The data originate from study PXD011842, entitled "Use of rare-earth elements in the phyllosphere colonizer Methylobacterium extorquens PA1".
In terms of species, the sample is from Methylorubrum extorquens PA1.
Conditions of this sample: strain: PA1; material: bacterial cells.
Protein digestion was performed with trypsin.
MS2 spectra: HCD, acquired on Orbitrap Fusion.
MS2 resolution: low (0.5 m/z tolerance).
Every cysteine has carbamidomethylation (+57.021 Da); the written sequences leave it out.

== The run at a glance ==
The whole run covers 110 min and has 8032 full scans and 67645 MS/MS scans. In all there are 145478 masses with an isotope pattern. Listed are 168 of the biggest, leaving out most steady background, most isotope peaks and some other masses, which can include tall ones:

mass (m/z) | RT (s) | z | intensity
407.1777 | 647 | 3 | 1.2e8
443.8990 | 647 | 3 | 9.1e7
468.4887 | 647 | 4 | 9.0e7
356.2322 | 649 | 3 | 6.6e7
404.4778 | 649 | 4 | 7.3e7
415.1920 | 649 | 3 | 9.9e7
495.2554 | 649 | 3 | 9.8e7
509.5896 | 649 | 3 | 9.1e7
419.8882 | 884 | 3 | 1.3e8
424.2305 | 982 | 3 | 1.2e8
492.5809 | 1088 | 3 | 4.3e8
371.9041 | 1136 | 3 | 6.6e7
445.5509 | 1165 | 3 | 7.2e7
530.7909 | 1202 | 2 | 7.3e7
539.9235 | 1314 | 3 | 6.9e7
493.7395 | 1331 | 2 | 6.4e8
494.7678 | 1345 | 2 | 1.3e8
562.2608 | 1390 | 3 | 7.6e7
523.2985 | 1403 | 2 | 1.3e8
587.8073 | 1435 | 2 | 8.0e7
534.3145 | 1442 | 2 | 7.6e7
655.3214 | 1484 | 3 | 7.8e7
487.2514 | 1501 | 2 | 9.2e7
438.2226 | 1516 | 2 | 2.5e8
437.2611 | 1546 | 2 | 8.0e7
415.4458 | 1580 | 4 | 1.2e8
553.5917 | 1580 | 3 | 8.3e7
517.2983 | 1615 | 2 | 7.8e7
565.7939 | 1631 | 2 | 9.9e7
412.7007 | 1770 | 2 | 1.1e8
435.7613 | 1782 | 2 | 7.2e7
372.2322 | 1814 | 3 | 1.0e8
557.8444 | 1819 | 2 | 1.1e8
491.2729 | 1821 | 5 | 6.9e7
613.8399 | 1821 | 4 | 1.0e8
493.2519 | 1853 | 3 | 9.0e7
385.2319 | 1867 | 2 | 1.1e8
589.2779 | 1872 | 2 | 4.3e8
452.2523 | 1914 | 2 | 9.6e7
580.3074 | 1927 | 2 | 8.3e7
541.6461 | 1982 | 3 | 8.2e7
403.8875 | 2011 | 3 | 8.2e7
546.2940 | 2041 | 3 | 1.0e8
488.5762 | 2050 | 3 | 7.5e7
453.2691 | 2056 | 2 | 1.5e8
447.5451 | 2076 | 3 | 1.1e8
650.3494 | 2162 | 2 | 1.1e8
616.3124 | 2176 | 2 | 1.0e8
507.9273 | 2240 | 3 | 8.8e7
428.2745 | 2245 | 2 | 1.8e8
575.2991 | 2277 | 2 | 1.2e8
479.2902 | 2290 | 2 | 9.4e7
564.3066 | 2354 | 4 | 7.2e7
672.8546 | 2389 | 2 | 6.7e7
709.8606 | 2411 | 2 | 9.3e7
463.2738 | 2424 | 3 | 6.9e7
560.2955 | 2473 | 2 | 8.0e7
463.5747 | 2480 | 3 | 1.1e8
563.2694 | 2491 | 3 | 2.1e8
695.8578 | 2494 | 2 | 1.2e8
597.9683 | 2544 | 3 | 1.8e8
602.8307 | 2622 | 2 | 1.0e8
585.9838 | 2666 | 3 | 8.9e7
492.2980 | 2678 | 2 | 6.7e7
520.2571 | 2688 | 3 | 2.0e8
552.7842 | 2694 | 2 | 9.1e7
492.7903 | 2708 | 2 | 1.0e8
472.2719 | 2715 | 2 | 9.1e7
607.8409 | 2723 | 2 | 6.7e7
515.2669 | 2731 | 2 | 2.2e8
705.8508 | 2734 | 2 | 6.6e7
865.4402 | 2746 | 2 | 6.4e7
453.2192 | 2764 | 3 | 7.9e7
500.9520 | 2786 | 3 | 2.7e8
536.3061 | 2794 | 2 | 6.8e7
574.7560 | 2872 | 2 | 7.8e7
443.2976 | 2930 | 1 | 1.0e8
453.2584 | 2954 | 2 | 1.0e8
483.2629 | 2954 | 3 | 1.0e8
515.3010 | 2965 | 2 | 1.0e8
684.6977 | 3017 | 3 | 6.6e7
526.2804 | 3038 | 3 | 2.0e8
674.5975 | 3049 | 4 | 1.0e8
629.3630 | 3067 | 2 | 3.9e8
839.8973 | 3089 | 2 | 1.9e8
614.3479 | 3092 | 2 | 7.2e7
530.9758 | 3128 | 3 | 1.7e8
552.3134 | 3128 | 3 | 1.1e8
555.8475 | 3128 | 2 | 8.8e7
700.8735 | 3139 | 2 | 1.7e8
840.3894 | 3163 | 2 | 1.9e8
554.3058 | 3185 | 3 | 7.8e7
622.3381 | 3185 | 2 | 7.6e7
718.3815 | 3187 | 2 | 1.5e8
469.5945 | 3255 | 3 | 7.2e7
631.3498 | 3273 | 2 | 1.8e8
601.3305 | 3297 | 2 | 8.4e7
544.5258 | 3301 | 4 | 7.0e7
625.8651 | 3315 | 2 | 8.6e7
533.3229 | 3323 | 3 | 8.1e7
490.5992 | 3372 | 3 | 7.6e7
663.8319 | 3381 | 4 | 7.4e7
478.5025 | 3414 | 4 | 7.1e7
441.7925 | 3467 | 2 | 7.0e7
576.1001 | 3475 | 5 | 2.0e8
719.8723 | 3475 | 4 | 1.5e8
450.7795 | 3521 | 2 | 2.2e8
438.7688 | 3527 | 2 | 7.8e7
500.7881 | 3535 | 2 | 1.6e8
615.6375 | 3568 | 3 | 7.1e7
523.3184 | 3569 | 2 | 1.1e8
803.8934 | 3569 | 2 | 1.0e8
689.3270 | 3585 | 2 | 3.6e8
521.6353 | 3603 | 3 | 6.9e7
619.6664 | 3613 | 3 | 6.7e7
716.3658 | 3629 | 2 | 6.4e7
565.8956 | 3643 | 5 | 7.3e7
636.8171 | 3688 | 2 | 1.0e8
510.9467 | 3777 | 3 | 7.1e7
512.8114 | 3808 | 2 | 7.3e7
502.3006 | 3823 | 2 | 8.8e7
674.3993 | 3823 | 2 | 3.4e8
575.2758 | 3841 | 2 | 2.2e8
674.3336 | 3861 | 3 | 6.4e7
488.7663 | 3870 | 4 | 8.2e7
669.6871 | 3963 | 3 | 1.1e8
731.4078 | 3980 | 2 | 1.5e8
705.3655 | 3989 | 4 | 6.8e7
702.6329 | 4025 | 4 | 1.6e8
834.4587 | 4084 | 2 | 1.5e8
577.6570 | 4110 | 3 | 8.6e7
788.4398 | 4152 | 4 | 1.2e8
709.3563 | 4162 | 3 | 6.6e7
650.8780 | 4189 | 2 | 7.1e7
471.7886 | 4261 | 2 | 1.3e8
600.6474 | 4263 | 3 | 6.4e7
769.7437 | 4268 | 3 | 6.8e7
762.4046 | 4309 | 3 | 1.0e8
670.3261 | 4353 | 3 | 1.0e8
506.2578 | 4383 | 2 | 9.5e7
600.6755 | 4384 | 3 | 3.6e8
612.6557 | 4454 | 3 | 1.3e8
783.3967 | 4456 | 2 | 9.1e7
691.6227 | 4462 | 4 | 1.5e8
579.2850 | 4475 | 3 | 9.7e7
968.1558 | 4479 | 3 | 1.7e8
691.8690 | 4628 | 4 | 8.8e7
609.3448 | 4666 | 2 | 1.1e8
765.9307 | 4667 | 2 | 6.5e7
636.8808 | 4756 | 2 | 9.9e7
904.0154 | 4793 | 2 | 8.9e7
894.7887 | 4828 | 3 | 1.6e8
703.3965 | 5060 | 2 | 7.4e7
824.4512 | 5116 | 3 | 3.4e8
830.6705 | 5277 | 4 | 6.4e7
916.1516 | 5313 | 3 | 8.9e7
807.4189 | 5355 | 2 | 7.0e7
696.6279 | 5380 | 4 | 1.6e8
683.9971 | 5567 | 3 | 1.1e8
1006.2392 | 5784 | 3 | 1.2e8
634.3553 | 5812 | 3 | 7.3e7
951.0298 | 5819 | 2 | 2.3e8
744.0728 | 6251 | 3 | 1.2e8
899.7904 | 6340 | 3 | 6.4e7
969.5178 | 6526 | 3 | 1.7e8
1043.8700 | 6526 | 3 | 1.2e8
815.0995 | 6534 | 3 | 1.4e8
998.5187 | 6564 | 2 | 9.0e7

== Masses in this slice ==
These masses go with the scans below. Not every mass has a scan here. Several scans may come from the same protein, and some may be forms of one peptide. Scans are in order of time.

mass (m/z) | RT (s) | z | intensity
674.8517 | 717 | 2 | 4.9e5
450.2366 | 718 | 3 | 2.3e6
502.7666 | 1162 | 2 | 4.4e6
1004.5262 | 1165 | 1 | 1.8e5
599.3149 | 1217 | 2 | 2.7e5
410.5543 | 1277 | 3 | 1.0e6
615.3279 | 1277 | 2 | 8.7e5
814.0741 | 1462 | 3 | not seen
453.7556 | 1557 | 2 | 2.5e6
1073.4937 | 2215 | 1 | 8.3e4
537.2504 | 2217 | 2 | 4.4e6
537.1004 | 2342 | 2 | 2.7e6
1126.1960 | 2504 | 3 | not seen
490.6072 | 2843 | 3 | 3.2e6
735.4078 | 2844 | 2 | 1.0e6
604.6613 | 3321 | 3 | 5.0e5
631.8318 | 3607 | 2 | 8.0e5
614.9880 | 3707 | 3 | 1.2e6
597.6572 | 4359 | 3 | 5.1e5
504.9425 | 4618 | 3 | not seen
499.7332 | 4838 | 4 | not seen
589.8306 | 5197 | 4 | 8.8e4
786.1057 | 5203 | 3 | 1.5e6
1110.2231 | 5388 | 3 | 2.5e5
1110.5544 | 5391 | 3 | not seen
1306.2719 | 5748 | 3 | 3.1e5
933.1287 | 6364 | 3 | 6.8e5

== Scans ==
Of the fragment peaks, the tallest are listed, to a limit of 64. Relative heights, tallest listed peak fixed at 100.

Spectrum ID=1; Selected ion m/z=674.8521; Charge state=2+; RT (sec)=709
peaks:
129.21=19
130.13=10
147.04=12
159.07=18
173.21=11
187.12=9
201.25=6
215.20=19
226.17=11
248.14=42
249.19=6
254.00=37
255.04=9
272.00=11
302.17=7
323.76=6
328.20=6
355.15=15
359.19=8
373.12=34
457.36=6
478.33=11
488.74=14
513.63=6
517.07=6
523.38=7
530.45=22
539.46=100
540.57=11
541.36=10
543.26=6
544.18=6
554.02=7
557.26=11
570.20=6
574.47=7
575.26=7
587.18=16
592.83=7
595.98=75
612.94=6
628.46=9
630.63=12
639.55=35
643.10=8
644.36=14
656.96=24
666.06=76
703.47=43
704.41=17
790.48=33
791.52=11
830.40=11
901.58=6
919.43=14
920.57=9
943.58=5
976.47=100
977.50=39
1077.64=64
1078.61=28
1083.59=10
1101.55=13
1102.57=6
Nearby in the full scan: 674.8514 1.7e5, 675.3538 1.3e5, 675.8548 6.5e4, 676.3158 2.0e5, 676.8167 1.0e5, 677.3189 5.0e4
Best hit: ASLTGESPKTETK, probability 0.99
Source protein: Putative general stress protein (BK022_09425, A0A1S1PA54, Methylorubrum extorquens)
Identified fragments: {"147.04": "y1", "159.07": "b2", "248.14": "y2", "272.00": "b3", "355.15": "b4-H2O", "359.19": "y3-H2O", "373.12": "b4", "478.33": "y4", "488.74": "y9^2", "530.45": "y10-H2O^2", "539.46": "y10^2", "595.98": "y11^2", "639.55": "y12^2", "666.06": "prec-H2O^2", "703.47": "y6", "704.41": "y6+i", "790.48": "y7", "791.52": "y7+i", "901.58": "y8-H2O", "919.43": "y8", "920.57": "y8+i", "976.47": "y9", "977.50": "y9+i", "1077.64": "y10", "1078.61": "y10+i", "1083.59": "b11-H2O", "1101.55": "b11", "1102.57": "b11+i"}

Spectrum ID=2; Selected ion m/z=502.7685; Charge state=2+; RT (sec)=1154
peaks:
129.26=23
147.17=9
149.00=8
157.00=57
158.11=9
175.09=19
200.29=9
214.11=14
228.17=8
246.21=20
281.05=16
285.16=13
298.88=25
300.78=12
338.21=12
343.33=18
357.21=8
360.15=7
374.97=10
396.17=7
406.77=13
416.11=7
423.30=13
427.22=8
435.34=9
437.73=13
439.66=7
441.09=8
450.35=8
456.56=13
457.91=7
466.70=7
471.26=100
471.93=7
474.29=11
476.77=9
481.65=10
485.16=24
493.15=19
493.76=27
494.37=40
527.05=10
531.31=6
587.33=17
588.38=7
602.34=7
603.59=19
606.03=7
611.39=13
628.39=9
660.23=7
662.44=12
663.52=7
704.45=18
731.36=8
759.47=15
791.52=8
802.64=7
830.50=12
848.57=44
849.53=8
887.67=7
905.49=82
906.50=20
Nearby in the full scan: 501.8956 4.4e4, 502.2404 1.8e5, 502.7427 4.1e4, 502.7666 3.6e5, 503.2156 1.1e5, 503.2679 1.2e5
Best hit: RADLATMAR, probability 0.99
Source protein: DNA replication and repair protein RecF (recF, A0A2N9AHT3, Methylorubrum extorquens)
Identified fragments: {"129.26": "a1", "175.09": "y1", "200.29": "a2", "246.21": "y2", "343.33": "b3", "360.15": "y3-NH3", "493.76": "prec-H2O^2", "531.31": "y5-H2O", "611.39": "b6-NH3", "628.39": "b6", "662.44": "y6", "663.52": "y6+i", "759.47": "b7", "802.64": "a8", "830.50": "b8", "848.57": "y8", "849.53": "y8+i"}

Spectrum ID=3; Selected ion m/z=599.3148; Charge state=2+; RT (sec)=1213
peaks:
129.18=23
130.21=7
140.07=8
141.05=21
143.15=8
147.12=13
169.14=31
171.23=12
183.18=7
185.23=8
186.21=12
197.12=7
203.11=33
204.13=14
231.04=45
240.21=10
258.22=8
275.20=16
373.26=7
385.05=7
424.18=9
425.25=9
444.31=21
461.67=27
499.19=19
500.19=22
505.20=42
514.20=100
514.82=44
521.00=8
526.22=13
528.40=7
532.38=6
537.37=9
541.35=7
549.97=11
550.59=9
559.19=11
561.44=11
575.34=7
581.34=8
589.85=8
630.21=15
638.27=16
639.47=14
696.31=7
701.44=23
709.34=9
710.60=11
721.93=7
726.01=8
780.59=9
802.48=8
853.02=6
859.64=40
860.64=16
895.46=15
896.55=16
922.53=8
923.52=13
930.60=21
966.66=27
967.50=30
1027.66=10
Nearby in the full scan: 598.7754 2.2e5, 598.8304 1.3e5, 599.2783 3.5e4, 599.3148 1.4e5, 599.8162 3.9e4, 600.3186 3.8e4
Best hit: VAPAGTAADAPTR, probability 0.99
Source protein: Urease accessory protein UreD 3 (ureD3, A9W6X7, Methylorubrum extorquens)
Identified fragments: {"143.15": "a2", "171.23": "b2", "240.21": "a3", "258.22": "y2-H2O", "373.26": "y3", "444.31": "y4", "514.20": "y11^2", "541.35": "y5-H2O", "549.97": "y12^2", "701.44": "y7", "802.48": "y8", "859.64": "y9", "860.64": "y9+i", "922.53": "b11", "930.60": "y10", "1027.66": "y11"}

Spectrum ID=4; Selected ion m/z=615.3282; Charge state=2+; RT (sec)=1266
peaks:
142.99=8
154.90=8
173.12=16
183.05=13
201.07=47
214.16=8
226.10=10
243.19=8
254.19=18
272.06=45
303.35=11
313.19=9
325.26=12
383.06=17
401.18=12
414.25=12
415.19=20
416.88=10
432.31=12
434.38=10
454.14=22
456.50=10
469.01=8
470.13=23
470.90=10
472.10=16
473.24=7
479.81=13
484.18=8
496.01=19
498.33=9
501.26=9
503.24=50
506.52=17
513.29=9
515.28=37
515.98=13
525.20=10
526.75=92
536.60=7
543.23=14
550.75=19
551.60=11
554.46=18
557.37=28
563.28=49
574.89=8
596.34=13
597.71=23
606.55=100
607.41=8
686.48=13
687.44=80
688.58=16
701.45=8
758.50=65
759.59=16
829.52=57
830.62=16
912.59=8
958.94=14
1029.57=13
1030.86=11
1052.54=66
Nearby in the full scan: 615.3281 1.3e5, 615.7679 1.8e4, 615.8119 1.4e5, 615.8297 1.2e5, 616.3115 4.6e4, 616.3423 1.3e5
Best hit: EAAEAAALAERK, probability 0.99
Source protein: Uncharacterized protein (KEC54_22240, A0A1P8QPV4, Methylorubrum extorquens)
Identified fragments: {"173.12": "a2", "183.05": "b2-H2O", "201.07": "b2", "254.19": "b3-H2O", "272.06": "b3", "383.06": "b4-H2O", "401.18": "b4", "414.25": "y3-H2O", "415.19": "y3-NH3 or y8^2", "432.31": "y3", "454.14": "b5-H2O", "472.10": "b5", "479.81": "y9^2", "503.24": "y4", "515.28": "y10^2", "525.20": "b6-H2O", "543.23": "b6", "550.75": "y11^2", "596.34": "b7-H2O", "606.55": "prec-H2O^2", "687.44": "y6", "688.58": "y6+i", "758.50": "y7", "759.59": "y7+i", "829.52": "y8", "830.62": "y8+i", "1029.57": "y10"}

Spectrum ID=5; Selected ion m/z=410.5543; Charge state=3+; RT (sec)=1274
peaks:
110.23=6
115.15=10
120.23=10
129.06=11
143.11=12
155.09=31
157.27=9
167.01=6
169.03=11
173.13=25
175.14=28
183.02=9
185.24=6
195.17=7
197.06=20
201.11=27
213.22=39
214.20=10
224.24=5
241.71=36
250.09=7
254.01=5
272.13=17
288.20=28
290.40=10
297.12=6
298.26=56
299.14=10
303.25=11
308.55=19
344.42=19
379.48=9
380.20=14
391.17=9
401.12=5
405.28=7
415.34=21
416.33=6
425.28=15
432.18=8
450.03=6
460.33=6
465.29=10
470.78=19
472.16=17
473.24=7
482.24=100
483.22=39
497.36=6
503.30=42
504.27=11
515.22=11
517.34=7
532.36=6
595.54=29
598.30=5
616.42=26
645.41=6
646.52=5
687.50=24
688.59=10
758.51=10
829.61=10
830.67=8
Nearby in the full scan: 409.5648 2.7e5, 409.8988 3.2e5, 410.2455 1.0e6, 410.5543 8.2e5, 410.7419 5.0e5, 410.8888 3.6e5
The same neutral mass as scan 4, in a different charge state and at about the same time. The peaks in common include that scan's b2, b4, b5, y3, y4, y6, y7 and y8.
Best hit: EAAEAAALAERK, probability 0.99
Source protein: Uncharacterized protein (KEC54_22240, A0A1P8QPV4, Methylorubrum extorquens)
Identified fragments: {"173.13": "a2", "183.02": "b2-H2O", "201.11": "b2", "272.13": "b3 or b6^2", "303.25": "y2", "344.42": "y6^2", "380.20": "y7^2", "401.12": "b4", "415.34": "y8^2 or y3-NH3", "432.18": "y3", "472.16": "b5", "503.30": "y4", "504.27": "y4+i", "515.22": "y10^2 or a6", "598.30": "y5-H2O", "616.42": "y5", "687.50": "y6", "688.59": "y6+i", "758.51": "y7", "829.61": "y8"}

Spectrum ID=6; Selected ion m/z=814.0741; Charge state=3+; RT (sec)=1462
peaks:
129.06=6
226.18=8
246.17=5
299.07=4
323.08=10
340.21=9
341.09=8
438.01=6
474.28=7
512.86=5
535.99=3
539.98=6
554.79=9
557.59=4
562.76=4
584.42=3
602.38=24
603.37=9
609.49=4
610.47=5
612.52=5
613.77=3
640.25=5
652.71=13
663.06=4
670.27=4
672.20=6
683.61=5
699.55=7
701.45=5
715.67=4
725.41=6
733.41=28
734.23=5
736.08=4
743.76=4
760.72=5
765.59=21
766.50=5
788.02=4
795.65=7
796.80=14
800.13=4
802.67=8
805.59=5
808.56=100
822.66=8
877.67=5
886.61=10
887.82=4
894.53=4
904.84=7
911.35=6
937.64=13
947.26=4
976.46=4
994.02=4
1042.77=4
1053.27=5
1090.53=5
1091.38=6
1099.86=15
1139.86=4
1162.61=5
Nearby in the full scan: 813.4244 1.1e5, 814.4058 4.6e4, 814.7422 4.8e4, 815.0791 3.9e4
Best hit: no peptide assigned

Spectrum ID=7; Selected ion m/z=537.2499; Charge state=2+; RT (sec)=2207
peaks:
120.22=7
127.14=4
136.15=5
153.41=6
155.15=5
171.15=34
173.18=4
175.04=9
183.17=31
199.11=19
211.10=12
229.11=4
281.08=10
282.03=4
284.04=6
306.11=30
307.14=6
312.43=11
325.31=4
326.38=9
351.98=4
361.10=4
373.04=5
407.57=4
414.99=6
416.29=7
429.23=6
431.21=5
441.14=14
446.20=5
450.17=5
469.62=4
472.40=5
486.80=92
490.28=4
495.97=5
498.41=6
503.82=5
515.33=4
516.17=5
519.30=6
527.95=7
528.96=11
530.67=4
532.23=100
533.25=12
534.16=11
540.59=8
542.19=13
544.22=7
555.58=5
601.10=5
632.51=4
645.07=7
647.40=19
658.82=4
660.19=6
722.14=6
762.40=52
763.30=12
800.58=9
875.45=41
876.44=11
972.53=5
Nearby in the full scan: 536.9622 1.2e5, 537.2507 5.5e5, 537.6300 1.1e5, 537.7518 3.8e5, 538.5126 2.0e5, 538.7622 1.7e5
Best hit: TPLDDPEMR, probability 0.99
Source protein: Uncharacterized protein (KEC54_22240, A0A1P8QPV4, Methylorubrum extorquens)
Identified fragments: {"171.15": "a2", "175.04": "y1", "199.11": "b2", "306.11": "y2", "312.43": "b3", "486.80": "y8^2", "515.33": "y4-NH3", "532.23": "y4", "533.25": "y4+i", "542.19": "b5", "647.40": "y5", "762.40": "y6", "763.30": "y6+i", "875.45": "y7", "876.44": "y7+i", "972.53": "y8"}

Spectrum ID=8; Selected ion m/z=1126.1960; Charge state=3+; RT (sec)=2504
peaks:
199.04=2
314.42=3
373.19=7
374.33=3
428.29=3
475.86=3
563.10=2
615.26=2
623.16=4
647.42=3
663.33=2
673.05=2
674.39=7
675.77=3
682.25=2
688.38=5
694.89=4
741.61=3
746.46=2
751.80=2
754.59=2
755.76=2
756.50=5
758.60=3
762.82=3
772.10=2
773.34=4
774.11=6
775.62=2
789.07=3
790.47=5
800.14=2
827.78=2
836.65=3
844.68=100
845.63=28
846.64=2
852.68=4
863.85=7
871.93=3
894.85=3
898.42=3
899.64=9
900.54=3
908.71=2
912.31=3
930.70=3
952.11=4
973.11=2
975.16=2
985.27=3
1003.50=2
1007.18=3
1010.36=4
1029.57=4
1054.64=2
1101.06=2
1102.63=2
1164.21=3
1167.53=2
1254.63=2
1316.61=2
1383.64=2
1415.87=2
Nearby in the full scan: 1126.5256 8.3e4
Best hit: LEMVPPWAAEVADDYLDHLQEFDEFVAAR, probability 0.60
Source protein: Uncharacterized protein (BK022_01195, A0A1S1PAE1, Methylorubrum extorquens), if the peptide is right
Identified fragments: {"674.39": "y6-H2O", "762.82": "b14^2", "790.47": "y7-NH3", "844.68": "b15^2"}

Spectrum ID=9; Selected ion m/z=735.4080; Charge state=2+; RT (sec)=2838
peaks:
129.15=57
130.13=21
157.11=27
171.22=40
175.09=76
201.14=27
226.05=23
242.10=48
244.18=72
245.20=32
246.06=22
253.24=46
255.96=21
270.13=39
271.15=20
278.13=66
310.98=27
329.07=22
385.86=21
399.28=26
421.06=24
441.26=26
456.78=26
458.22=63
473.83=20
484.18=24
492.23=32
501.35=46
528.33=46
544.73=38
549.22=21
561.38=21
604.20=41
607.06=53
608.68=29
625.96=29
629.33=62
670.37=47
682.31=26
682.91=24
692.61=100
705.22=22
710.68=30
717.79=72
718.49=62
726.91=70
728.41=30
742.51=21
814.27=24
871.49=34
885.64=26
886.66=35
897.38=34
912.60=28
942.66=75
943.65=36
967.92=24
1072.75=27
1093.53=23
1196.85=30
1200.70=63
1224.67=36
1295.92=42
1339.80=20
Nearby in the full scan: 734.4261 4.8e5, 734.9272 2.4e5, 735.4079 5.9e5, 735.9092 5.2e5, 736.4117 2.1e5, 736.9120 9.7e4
Best hit: LREEAELAAQLAR, probability 0.99
Source protein: Uncharacterized protein (KEC54_22240, A0A1P8QPV4, Methylorubrum extorquens)
Identified fragments: {"157.11": "y1-H2O", "175.09": "y1", "242.10": "a2", "253.24": "b2-NH3", "270.13": "b2", "399.28": "b3", "456.78": "b8^2", "528.33": "b4", "629.33": "y6", "728.41": "b6", "742.51": "y7", "871.49": "y8", "912.60": "b8", "942.66": "y9", "943.65": "y9+i", "1093.53": "b10-H2O", "1200.70": "y11", "1224.67": "b11", "1295.92": "b12", "1339.80": "y12-NH3"}

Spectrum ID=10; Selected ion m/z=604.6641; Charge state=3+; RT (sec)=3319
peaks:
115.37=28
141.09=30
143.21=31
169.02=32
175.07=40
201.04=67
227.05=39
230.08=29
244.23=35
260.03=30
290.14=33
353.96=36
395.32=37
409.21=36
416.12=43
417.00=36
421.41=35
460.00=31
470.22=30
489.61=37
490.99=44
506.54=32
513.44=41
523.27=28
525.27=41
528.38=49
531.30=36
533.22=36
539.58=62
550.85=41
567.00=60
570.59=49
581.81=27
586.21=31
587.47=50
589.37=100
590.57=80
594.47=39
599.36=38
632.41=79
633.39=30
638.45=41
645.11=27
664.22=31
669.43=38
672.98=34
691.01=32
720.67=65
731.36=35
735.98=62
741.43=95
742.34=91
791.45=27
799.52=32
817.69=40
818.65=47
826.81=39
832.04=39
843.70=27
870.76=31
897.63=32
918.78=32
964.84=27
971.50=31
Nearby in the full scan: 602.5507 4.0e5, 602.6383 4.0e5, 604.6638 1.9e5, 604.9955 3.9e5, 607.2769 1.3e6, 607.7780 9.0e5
Best hit: no reliable match

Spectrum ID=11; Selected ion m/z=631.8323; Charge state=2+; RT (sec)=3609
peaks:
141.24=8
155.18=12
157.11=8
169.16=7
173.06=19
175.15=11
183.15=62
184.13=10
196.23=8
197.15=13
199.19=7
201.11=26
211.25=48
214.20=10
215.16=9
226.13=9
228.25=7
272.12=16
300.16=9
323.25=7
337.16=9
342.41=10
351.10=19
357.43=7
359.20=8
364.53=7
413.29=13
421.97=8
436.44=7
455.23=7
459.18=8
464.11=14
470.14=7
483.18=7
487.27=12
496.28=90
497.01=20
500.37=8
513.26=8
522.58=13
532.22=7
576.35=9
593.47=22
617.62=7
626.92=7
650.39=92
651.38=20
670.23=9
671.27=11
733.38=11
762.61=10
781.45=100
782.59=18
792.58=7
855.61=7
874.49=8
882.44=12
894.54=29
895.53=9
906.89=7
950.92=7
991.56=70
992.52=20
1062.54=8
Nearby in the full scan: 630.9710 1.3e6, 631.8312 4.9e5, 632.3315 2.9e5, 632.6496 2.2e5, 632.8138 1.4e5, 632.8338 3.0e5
Best hit: EAAPLMGAYIAR, probability 0.50; alternatively EAAPLMGAYLAR, probability 0.50
The sequence fits with Ile and with Leu.
Source protein: Phosphoglycerate mutase (TK0001_0671, A0A2N9AIZ5, Methylorubrum extorquens)
Identified fragments for the leading candidate: {"157.11": "y1-H2O", "173.06": "a2", "175.15": "y1", "183.15": "b2-H2O", "201.11": "b2", "228.25": "y2-H2O", "272.12": "b3", "351.10": "b4-H2O", "359.20": "y3", "496.28": "y9^2", "576.35": "y5-NH3", "593.47": "y5", "650.39": "y6", "651.38": "y6+i", "670.23": "b7", "781.45": "y7", "782.59": "y7+i", "894.54": "y8", "895.53": "y8+i", "991.56": "y9", "992.52": "y9+i", "1062.54": "y10"}

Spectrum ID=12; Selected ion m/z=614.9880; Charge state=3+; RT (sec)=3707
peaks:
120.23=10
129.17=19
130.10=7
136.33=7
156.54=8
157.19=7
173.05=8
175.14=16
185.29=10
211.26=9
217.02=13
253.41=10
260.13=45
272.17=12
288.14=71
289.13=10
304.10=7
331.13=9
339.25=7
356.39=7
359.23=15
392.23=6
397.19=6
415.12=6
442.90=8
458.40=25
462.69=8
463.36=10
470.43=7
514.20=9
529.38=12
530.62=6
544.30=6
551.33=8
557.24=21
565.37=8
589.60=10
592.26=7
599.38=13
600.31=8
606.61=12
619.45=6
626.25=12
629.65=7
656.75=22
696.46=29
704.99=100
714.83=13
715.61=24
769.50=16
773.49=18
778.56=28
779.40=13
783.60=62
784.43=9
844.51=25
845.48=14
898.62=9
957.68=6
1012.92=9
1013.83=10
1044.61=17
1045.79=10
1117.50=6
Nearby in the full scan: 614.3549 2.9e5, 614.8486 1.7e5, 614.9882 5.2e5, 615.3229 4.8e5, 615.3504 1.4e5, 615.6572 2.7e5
Best hit: TWFPNGKNDPEVGLIR, probability 0.99
Source protein: Putative general stress protein (BK022_09425, A0A1S1PA54, Methylorubrum extorquens)
Identified fragments: {"120.23": "Imm-F", "157.19": "y1-H2O", "175.14": "y1", "260.13": "a2", "288.14": "y2 or b2", "392.23": "y7^2", "458.40": "y4", "470.43": "y13^3", "514.20": "b4-H2O", "557.24": "y5", "599.38": "y11^2", "656.75": "y12^2", "704.99": "y13^2", "769.50": "b14-H2O^2 or y14-H2O^2", "778.56": "b14^2 or y14^2", "783.60": "y7", "784.43": "y7+i", "898.62": "y8"}

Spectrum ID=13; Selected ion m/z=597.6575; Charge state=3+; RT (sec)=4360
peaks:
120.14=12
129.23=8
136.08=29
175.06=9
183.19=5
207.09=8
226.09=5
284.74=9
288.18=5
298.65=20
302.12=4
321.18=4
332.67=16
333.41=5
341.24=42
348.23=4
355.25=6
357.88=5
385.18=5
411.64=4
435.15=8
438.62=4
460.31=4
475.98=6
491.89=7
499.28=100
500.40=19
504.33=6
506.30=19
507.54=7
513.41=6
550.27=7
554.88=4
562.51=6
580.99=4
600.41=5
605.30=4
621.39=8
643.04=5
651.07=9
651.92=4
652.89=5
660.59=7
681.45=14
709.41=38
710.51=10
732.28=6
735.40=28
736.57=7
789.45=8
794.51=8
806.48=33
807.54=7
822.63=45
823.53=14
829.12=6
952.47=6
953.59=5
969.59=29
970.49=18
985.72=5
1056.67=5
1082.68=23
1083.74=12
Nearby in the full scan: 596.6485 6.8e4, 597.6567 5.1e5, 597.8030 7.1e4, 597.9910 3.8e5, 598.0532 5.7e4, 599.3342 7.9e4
Best hit: RLDNPIIYANDAFLR, probability 0.99
Source protein: PAS domain-containing protein (KEC54_18075, A0AAX3WCX0, Methylorubrum extorquens)
Identified fragments: {"120.14": "Imm-F", "129.23": "a1", "136.08": "Imm-Y", "175.06": "y1", "288.18": "y2", "298.65": "b5^2", "355.25": "b6^2", "385.18": "b3", "435.15": "y3", "499.28": "b4", "500.40": "b4+i", "506.30": "y4", "621.39": "y5", "681.45": "a6", "709.41": "b6", "710.51": "b6+i", "735.40": "y6", "736.57": "y6+i", "806.48": "y7", "807.54": "y7+i", "822.63": "b7", "823.53": "b7+i", "969.59": "y8", "970.49": "y8+i", "985.72": "b8", "1056.67": "b9", "1082.68": "y9", "1083.74": "y9+i"}

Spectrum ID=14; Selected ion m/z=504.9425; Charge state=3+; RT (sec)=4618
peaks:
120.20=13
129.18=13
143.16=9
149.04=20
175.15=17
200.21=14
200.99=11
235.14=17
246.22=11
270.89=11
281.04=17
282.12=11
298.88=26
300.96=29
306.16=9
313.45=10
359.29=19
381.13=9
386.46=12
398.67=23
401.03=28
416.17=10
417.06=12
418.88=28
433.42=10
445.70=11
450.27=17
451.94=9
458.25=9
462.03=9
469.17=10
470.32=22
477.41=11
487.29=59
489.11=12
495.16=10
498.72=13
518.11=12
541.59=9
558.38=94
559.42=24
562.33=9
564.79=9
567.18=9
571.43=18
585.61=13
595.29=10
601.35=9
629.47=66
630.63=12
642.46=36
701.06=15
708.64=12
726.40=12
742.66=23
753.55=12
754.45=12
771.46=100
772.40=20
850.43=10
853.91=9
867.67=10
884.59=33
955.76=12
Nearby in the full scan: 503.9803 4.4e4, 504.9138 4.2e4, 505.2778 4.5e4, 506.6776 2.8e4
Against scan 9, this peptide measures about 43.00 Da heavier. The peaks in common include that scan's y1 and y6. Moved by the same mass: scan 9's b4 to 571.43, b6 to 771.46.
Best hit: [Carbamyl]-LREEAELAAQLAR, probability 0.75
Source protein: Uncharacterized protein (KEC54_22240, A0A1P8QPV4, Methylorubrum extorquens), if the peptide is right
Identified fragments: {"129.18": "a1", "175.15": "y1", "246.22": "y2", "359.29": "y3", "386.46": "b6^2", "470.32": "y4-NH3", "487.29": "y4", "558.38": "y5", "559.42": "y5+i", "571.43": "b4", "629.47": "y6", "630.63": "y6+i", "642.46": "b5", "771.46": "b6", "772.40": "b6+i", "884.59": "b7"}

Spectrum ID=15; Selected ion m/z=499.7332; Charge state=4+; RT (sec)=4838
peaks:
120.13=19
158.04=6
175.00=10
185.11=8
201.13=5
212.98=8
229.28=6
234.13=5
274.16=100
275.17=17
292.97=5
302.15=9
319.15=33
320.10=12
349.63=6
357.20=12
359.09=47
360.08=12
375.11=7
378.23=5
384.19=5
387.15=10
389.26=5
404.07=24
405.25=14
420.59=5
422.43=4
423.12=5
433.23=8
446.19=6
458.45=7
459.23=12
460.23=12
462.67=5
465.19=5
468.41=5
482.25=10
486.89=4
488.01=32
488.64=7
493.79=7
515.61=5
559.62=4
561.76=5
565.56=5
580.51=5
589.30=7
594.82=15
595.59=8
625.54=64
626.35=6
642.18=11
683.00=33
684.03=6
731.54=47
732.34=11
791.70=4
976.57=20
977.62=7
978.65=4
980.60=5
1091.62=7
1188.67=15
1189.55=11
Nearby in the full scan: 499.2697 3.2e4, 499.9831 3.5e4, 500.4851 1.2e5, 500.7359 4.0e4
Best hit: unidentified

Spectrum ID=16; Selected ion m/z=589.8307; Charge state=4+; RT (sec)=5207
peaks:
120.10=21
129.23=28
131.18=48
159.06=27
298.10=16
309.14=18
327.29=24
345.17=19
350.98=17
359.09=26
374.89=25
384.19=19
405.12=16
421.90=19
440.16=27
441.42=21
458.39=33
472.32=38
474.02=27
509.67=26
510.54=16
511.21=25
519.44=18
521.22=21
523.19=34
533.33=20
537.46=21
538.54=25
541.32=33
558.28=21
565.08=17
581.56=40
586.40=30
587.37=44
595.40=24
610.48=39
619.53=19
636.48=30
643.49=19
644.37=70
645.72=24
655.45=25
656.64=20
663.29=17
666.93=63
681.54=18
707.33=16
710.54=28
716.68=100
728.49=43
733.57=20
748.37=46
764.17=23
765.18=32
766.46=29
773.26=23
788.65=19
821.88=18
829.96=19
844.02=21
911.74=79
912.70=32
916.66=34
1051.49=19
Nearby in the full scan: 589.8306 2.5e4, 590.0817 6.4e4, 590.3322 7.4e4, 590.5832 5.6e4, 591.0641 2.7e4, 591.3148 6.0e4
Best hit: SAPAEAATLLVIGHNPGLGDLALR, probability 0.99
Source protein: Phosphoglycerate mutase (TK0001_0671, A0A2N9AIZ5, Methylorubrum extorquens)
Identified fragments: {"131.18": "a2", "159.06": "b2", "309.14": "b4-H2O", "327.29": "b4", "359.09": "y3", "472.32": "y4", "587.37": "y5", "610.48": "y12^2", "644.37": "y6", "716.68": "y14^2", "773.26": "y15^2", "829.96": "y16^2"}

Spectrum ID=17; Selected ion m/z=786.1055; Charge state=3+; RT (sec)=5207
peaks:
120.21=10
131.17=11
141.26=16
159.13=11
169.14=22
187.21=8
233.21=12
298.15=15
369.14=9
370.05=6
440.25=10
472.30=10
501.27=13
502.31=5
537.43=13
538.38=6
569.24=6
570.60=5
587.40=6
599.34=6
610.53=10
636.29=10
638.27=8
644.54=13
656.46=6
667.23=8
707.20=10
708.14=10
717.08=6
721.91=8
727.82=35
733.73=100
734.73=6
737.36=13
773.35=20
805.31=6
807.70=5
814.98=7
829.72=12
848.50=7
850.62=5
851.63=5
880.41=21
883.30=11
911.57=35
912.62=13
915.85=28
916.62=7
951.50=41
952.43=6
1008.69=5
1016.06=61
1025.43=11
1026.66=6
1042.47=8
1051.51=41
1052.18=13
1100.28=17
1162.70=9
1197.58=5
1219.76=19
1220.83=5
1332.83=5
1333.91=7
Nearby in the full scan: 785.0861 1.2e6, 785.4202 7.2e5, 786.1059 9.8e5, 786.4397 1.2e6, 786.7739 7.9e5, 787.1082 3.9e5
Same neutral mass as scan 16, at another charge and at about the same time. The peaks in common include that scan's b2, y4, y5, y6, y12^2, y15^2 and y16^2.
Best hit: SAPAEAATLLVIGHNPGLGDLALR, probability 0.99
Source protein: Phosphoglycerate mutase (TK0001_0671, A0A2N9AIZ5, Methylorubrum extorquens)
Identified fragments: {"131.17": "a2", "141.26": "b2-H2O", "159.13": "b2", "472.30": "y4", "587.40": "y5", "610.53": "y12^2", "644.54": "y6", "667.23": "y13^2", "733.73": "y22^3", "773.35": "y15^2", "829.72": "y16^2", "880.41": "y17^2", "911.57": "y9", "912.62": "y9+i", "915.85": "y18^2", "951.50": "y19^2", "1008.69": "y10-NH3", "1016.06": "y20^2", "1025.43": "y10", "1051.51": "y21^2", "1162.70": "y11", "1219.76": "y12", "1220.83": "y12+i", "1332.83": "y13"}

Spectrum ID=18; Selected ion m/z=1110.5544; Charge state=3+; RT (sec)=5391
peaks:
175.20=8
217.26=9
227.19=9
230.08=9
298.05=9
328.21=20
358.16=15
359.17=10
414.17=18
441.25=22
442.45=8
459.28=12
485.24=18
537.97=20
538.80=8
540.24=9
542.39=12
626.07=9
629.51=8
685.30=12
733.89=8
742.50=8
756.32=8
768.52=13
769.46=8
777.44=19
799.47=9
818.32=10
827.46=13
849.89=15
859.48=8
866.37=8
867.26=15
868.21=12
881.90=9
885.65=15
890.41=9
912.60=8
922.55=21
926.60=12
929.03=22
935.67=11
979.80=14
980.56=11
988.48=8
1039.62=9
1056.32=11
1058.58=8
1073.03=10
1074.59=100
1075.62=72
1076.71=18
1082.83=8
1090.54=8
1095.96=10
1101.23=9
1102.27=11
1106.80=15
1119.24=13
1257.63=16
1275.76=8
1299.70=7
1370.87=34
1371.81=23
Best hit: TQETWAALRAELPETPMETVPSIYEAPAAR selected as M+1, probability 0.80
Source protein: Phosphoglycerate mutase (TK0001_0671, A0A2N9AIZ5, Methylorubrum extorquens), if the peptide is right
Identified fragments: {"175.20": "y1", "230.08": "b2", "414.17": "y4", "485.24": "y5", "537.97": "y10^2", "629.51": "b11^2", "777.44": "y7", "867.26": "y16^2", "890.41": "y8", "922.55": "y17-H2O^2", "1039.62": "b9-H2O", "1074.59": "y10", "1075.62": "y10+i", "1101.23": "y20^2", "1119.24": "b20-H2O^2", "1257.63": "b11", "1370.87": "b12", "1371.81": "b12+i"}

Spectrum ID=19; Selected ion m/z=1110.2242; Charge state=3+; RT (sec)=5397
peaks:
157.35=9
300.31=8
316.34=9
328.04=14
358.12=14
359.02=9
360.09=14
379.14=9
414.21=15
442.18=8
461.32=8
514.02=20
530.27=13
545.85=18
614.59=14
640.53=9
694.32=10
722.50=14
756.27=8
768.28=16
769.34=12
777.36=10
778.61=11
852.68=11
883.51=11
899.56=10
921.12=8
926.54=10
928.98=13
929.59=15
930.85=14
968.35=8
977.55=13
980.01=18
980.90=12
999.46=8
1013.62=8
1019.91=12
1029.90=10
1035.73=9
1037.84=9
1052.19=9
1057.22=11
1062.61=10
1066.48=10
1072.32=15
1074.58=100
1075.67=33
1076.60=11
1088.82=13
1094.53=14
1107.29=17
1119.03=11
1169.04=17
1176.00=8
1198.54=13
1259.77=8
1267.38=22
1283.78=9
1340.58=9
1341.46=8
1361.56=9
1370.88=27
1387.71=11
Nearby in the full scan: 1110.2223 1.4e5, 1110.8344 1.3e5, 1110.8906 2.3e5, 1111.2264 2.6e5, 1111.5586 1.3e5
Best hit: TQETWAALRAELPETPMETVPSIYEAPAAR, probability 0.90
Source protein: Phosphoglycerate mutase (TK0001_0671, A0A2N9AIZ5, Methylorubrum extorquens)
Identified fragments: {"414.21": "y4", "442.18": "b4-H2O", "614.59": "y6", "777.36": "y7", "883.51": "b8-H2O", "977.55": "y9", "980.01": "y18^2", "1074.58": "y10", "1075.67": "y10+i", "1370.88": "b12"}

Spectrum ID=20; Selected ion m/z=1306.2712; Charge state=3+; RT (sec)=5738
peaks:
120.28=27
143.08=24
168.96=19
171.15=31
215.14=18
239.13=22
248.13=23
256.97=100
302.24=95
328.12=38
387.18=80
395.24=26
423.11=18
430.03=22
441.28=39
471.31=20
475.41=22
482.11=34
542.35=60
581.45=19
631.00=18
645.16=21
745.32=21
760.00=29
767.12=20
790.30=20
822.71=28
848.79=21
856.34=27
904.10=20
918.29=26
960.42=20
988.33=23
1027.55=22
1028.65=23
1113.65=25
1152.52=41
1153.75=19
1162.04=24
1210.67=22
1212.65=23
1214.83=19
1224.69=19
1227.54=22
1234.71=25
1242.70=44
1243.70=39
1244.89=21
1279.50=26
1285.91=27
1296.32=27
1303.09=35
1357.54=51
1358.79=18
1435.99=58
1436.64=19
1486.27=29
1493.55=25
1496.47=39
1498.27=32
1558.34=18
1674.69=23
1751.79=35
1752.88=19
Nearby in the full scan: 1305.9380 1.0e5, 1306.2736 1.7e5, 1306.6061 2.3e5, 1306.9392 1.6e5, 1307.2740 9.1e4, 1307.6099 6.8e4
Best hit: VAMLTTADQDGTLNSRPMWNNEIDENGDVWFFTK selected as M+1, probability 0.35; alternatively VAMLTTADQDGTLNSRPMWNN[Deamidated]EIDENGDVWFFTK, probability 0.20; alternatively VAMLTTADQDGTLNSRPMWN[Deamidated]NEIDENGDVWFFTK, probability 0.20
Source protein: Putative general stress protein (BK022_09425, A0A1S1PA54, Methylorubrum extorquens), if the peptide is right
Identified fragments for the leading candidate: {"143.08": "a2", "171.15": "b2", "248.13": "y2", "302.24": "b3", "395.24": "y3", "542.35": "y4", "760.00": "b15^2", "1113.65": "y9", "1214.83": "b22-H2O^2", "1224.69": "y10-H2O", "1242.70": "y10", "1243.70": "y10+i", "1357.54": "y11", "1435.99": "y24^2", "1493.55": "y25^2"}

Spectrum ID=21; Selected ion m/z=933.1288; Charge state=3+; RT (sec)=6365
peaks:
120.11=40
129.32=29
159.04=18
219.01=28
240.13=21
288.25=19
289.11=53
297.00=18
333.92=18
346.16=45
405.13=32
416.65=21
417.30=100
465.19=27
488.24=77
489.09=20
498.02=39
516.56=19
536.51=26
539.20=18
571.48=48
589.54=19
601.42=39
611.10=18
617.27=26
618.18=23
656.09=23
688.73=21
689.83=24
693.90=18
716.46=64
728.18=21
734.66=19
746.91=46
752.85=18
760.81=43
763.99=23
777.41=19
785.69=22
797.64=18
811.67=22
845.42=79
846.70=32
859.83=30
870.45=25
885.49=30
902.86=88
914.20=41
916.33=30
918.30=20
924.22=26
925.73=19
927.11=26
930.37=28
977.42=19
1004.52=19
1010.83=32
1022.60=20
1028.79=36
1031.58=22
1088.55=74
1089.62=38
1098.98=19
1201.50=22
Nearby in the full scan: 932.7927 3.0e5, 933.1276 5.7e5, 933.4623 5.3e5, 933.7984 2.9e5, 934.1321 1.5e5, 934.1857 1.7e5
Best hit: EKFPTAALAVFAFDAEGWEDIAAGGGR selected as M+1, probability 0.99
Source protein: Phosphoglycerate mutase (TK0001_0671, A0A2N9AIZ5, Methylorubrum extorquens)
Identified fragments: {"120.11": "Imm-F", "159.04": "Imm-W", "240.13": "b2-H2O", "289.11": "y3", "346.16": "y4", "405.13": "b3", "417.30": "y5", "465.19": "b9^2", "488.24": "y6", "489.09": "y6+i", "516.56": "y10^2", "601.42": "y7", "716.46": "y8", "811.67": "y16^2", "845.42": "y9", "927.11": "prec-H2O^3", "1028.79": "b10", "1031.58": "y10", "1088.55": "y11", "1089.62": "y11+i", "1098.98": "b20^2"}

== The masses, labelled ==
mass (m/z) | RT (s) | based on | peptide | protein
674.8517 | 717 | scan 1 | ASLTGESPKTETK | Putative general stress protein (A0A1S1PA54)
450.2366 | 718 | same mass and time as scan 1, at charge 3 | ASLTGESPKTETK | Putative general stress protein (A0A1S1PA54)
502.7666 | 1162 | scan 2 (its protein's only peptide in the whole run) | RADLATMAR | recF (rests on one peptide)
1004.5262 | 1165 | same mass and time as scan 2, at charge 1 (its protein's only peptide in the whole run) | RADLATMAR | recF (rests on one peptide)
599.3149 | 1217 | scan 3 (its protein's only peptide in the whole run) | VAPAGTAADAPTR | ureD3 (rests on one peptide)
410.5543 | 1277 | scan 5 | EAAEAAALAERK | Uncharacterized protein (A0A1P8QPV4)
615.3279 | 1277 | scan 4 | EAAEAAALAERK | Uncharacterized protein (A0A1P8QPV4)
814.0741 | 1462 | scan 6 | unassigned | -
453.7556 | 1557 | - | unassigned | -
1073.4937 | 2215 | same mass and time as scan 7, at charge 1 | TPLDDPEMR | Uncharacterized protein (A0A1P8QPV4)
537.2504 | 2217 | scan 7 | TPLDDPEMR | Uncharacterized protein (A0A1P8QPV4)
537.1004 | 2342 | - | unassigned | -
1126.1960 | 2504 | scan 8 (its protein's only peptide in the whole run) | LEMVPPWAAEVADDYLDHLQEFDEFVAAR (uncertain) | Uncharacterized protein (A0A1S1PAE1), if the peptide is right (rests on one peptide)
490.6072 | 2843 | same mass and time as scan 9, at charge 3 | LREEAELAAQLAR | Uncharacterized protein (A0A1P8QPV4)
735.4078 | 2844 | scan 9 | LREEAELAAQLAR | Uncharacterized protein (A0A1P8QPV4)
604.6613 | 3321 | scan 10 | unassigned | -
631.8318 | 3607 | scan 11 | EAAPLMGAYIAR (I or L uncertain) | Phosphoglycerate mutase (A0A2N9AIZ5)
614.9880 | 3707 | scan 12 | TWFPNGKNDPEVGLIR | Putative general stress protein (A0A1S1PA54)
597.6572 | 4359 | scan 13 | RLDNPIIYANDAFLR | PAS domain-containing protein (A0AAX3WCX0)
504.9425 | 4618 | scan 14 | [Carbamyl]-LREEAELAAQLAR (uncertain) | Uncharacterized protein (A0A1P8QPV4), if the peptide is right
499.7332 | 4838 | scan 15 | unassigned | -
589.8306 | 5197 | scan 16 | SAPAEAATLLVIGHNPGLGDLALR | Phosphoglycerate mutase (A0A2N9AIZ5)
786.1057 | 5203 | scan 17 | SAPAEAATLLVIGHNPGLGDLALR | Phosphoglycerate mutase (A0A2N9AIZ5)
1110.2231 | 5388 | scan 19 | TQETWAALRAELPETPMETVPSIYEAPAAR | Phosphoglycerate mutase (A0A2N9AIZ5)
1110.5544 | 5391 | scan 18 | TQETWAALRAELPETPMETVPSIYEAPAAR selected as M+1 (uncertain) | Phosphoglycerate mutase (A0A2N9AIZ5), if the peptide is right
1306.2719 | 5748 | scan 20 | VAMLTTADQDGTLNSRPMWNNEIDENGDVWFFTK selected as M+1 (only a guess) | Putative general stress protein (A0A1S1PA54), if the peptide is right
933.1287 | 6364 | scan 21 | EKFPTAALAVFAFDAEGWEDIAAGGGR selected as M+1 | Phosphoglycerate mutase (A0A2N9AIZ5)

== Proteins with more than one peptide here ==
- Scans 1 and 12: 2 peptides of Putative general stress protein (BK022_09425, A0A1S1PA54, Methylorubrum extorquens). These scans cover residues 110-125 and 150-162 of its 167 residues. Scan 20 may belong here too.
- Scans 4, 5, 7 and 9: 3 peptides of Uncharacterized protein (KEC54_22240, A0A1P8QPV4, Methylorubrum extorquens). These scans cover residues 31-39 and 76-100 of its 126 residues. Scan 14 may belong here too.
- Scans 11, 16, 17, 19 and 21: 4 peptides of Phosphoglycerate mutase (TK0001_0671, A0A2N9AIZ5, Methylorubrum extorquens). These scans cover residues 32-43, 59-88, 95-118 and 133-159 of its 176 residues. Scan 18 may belong here too.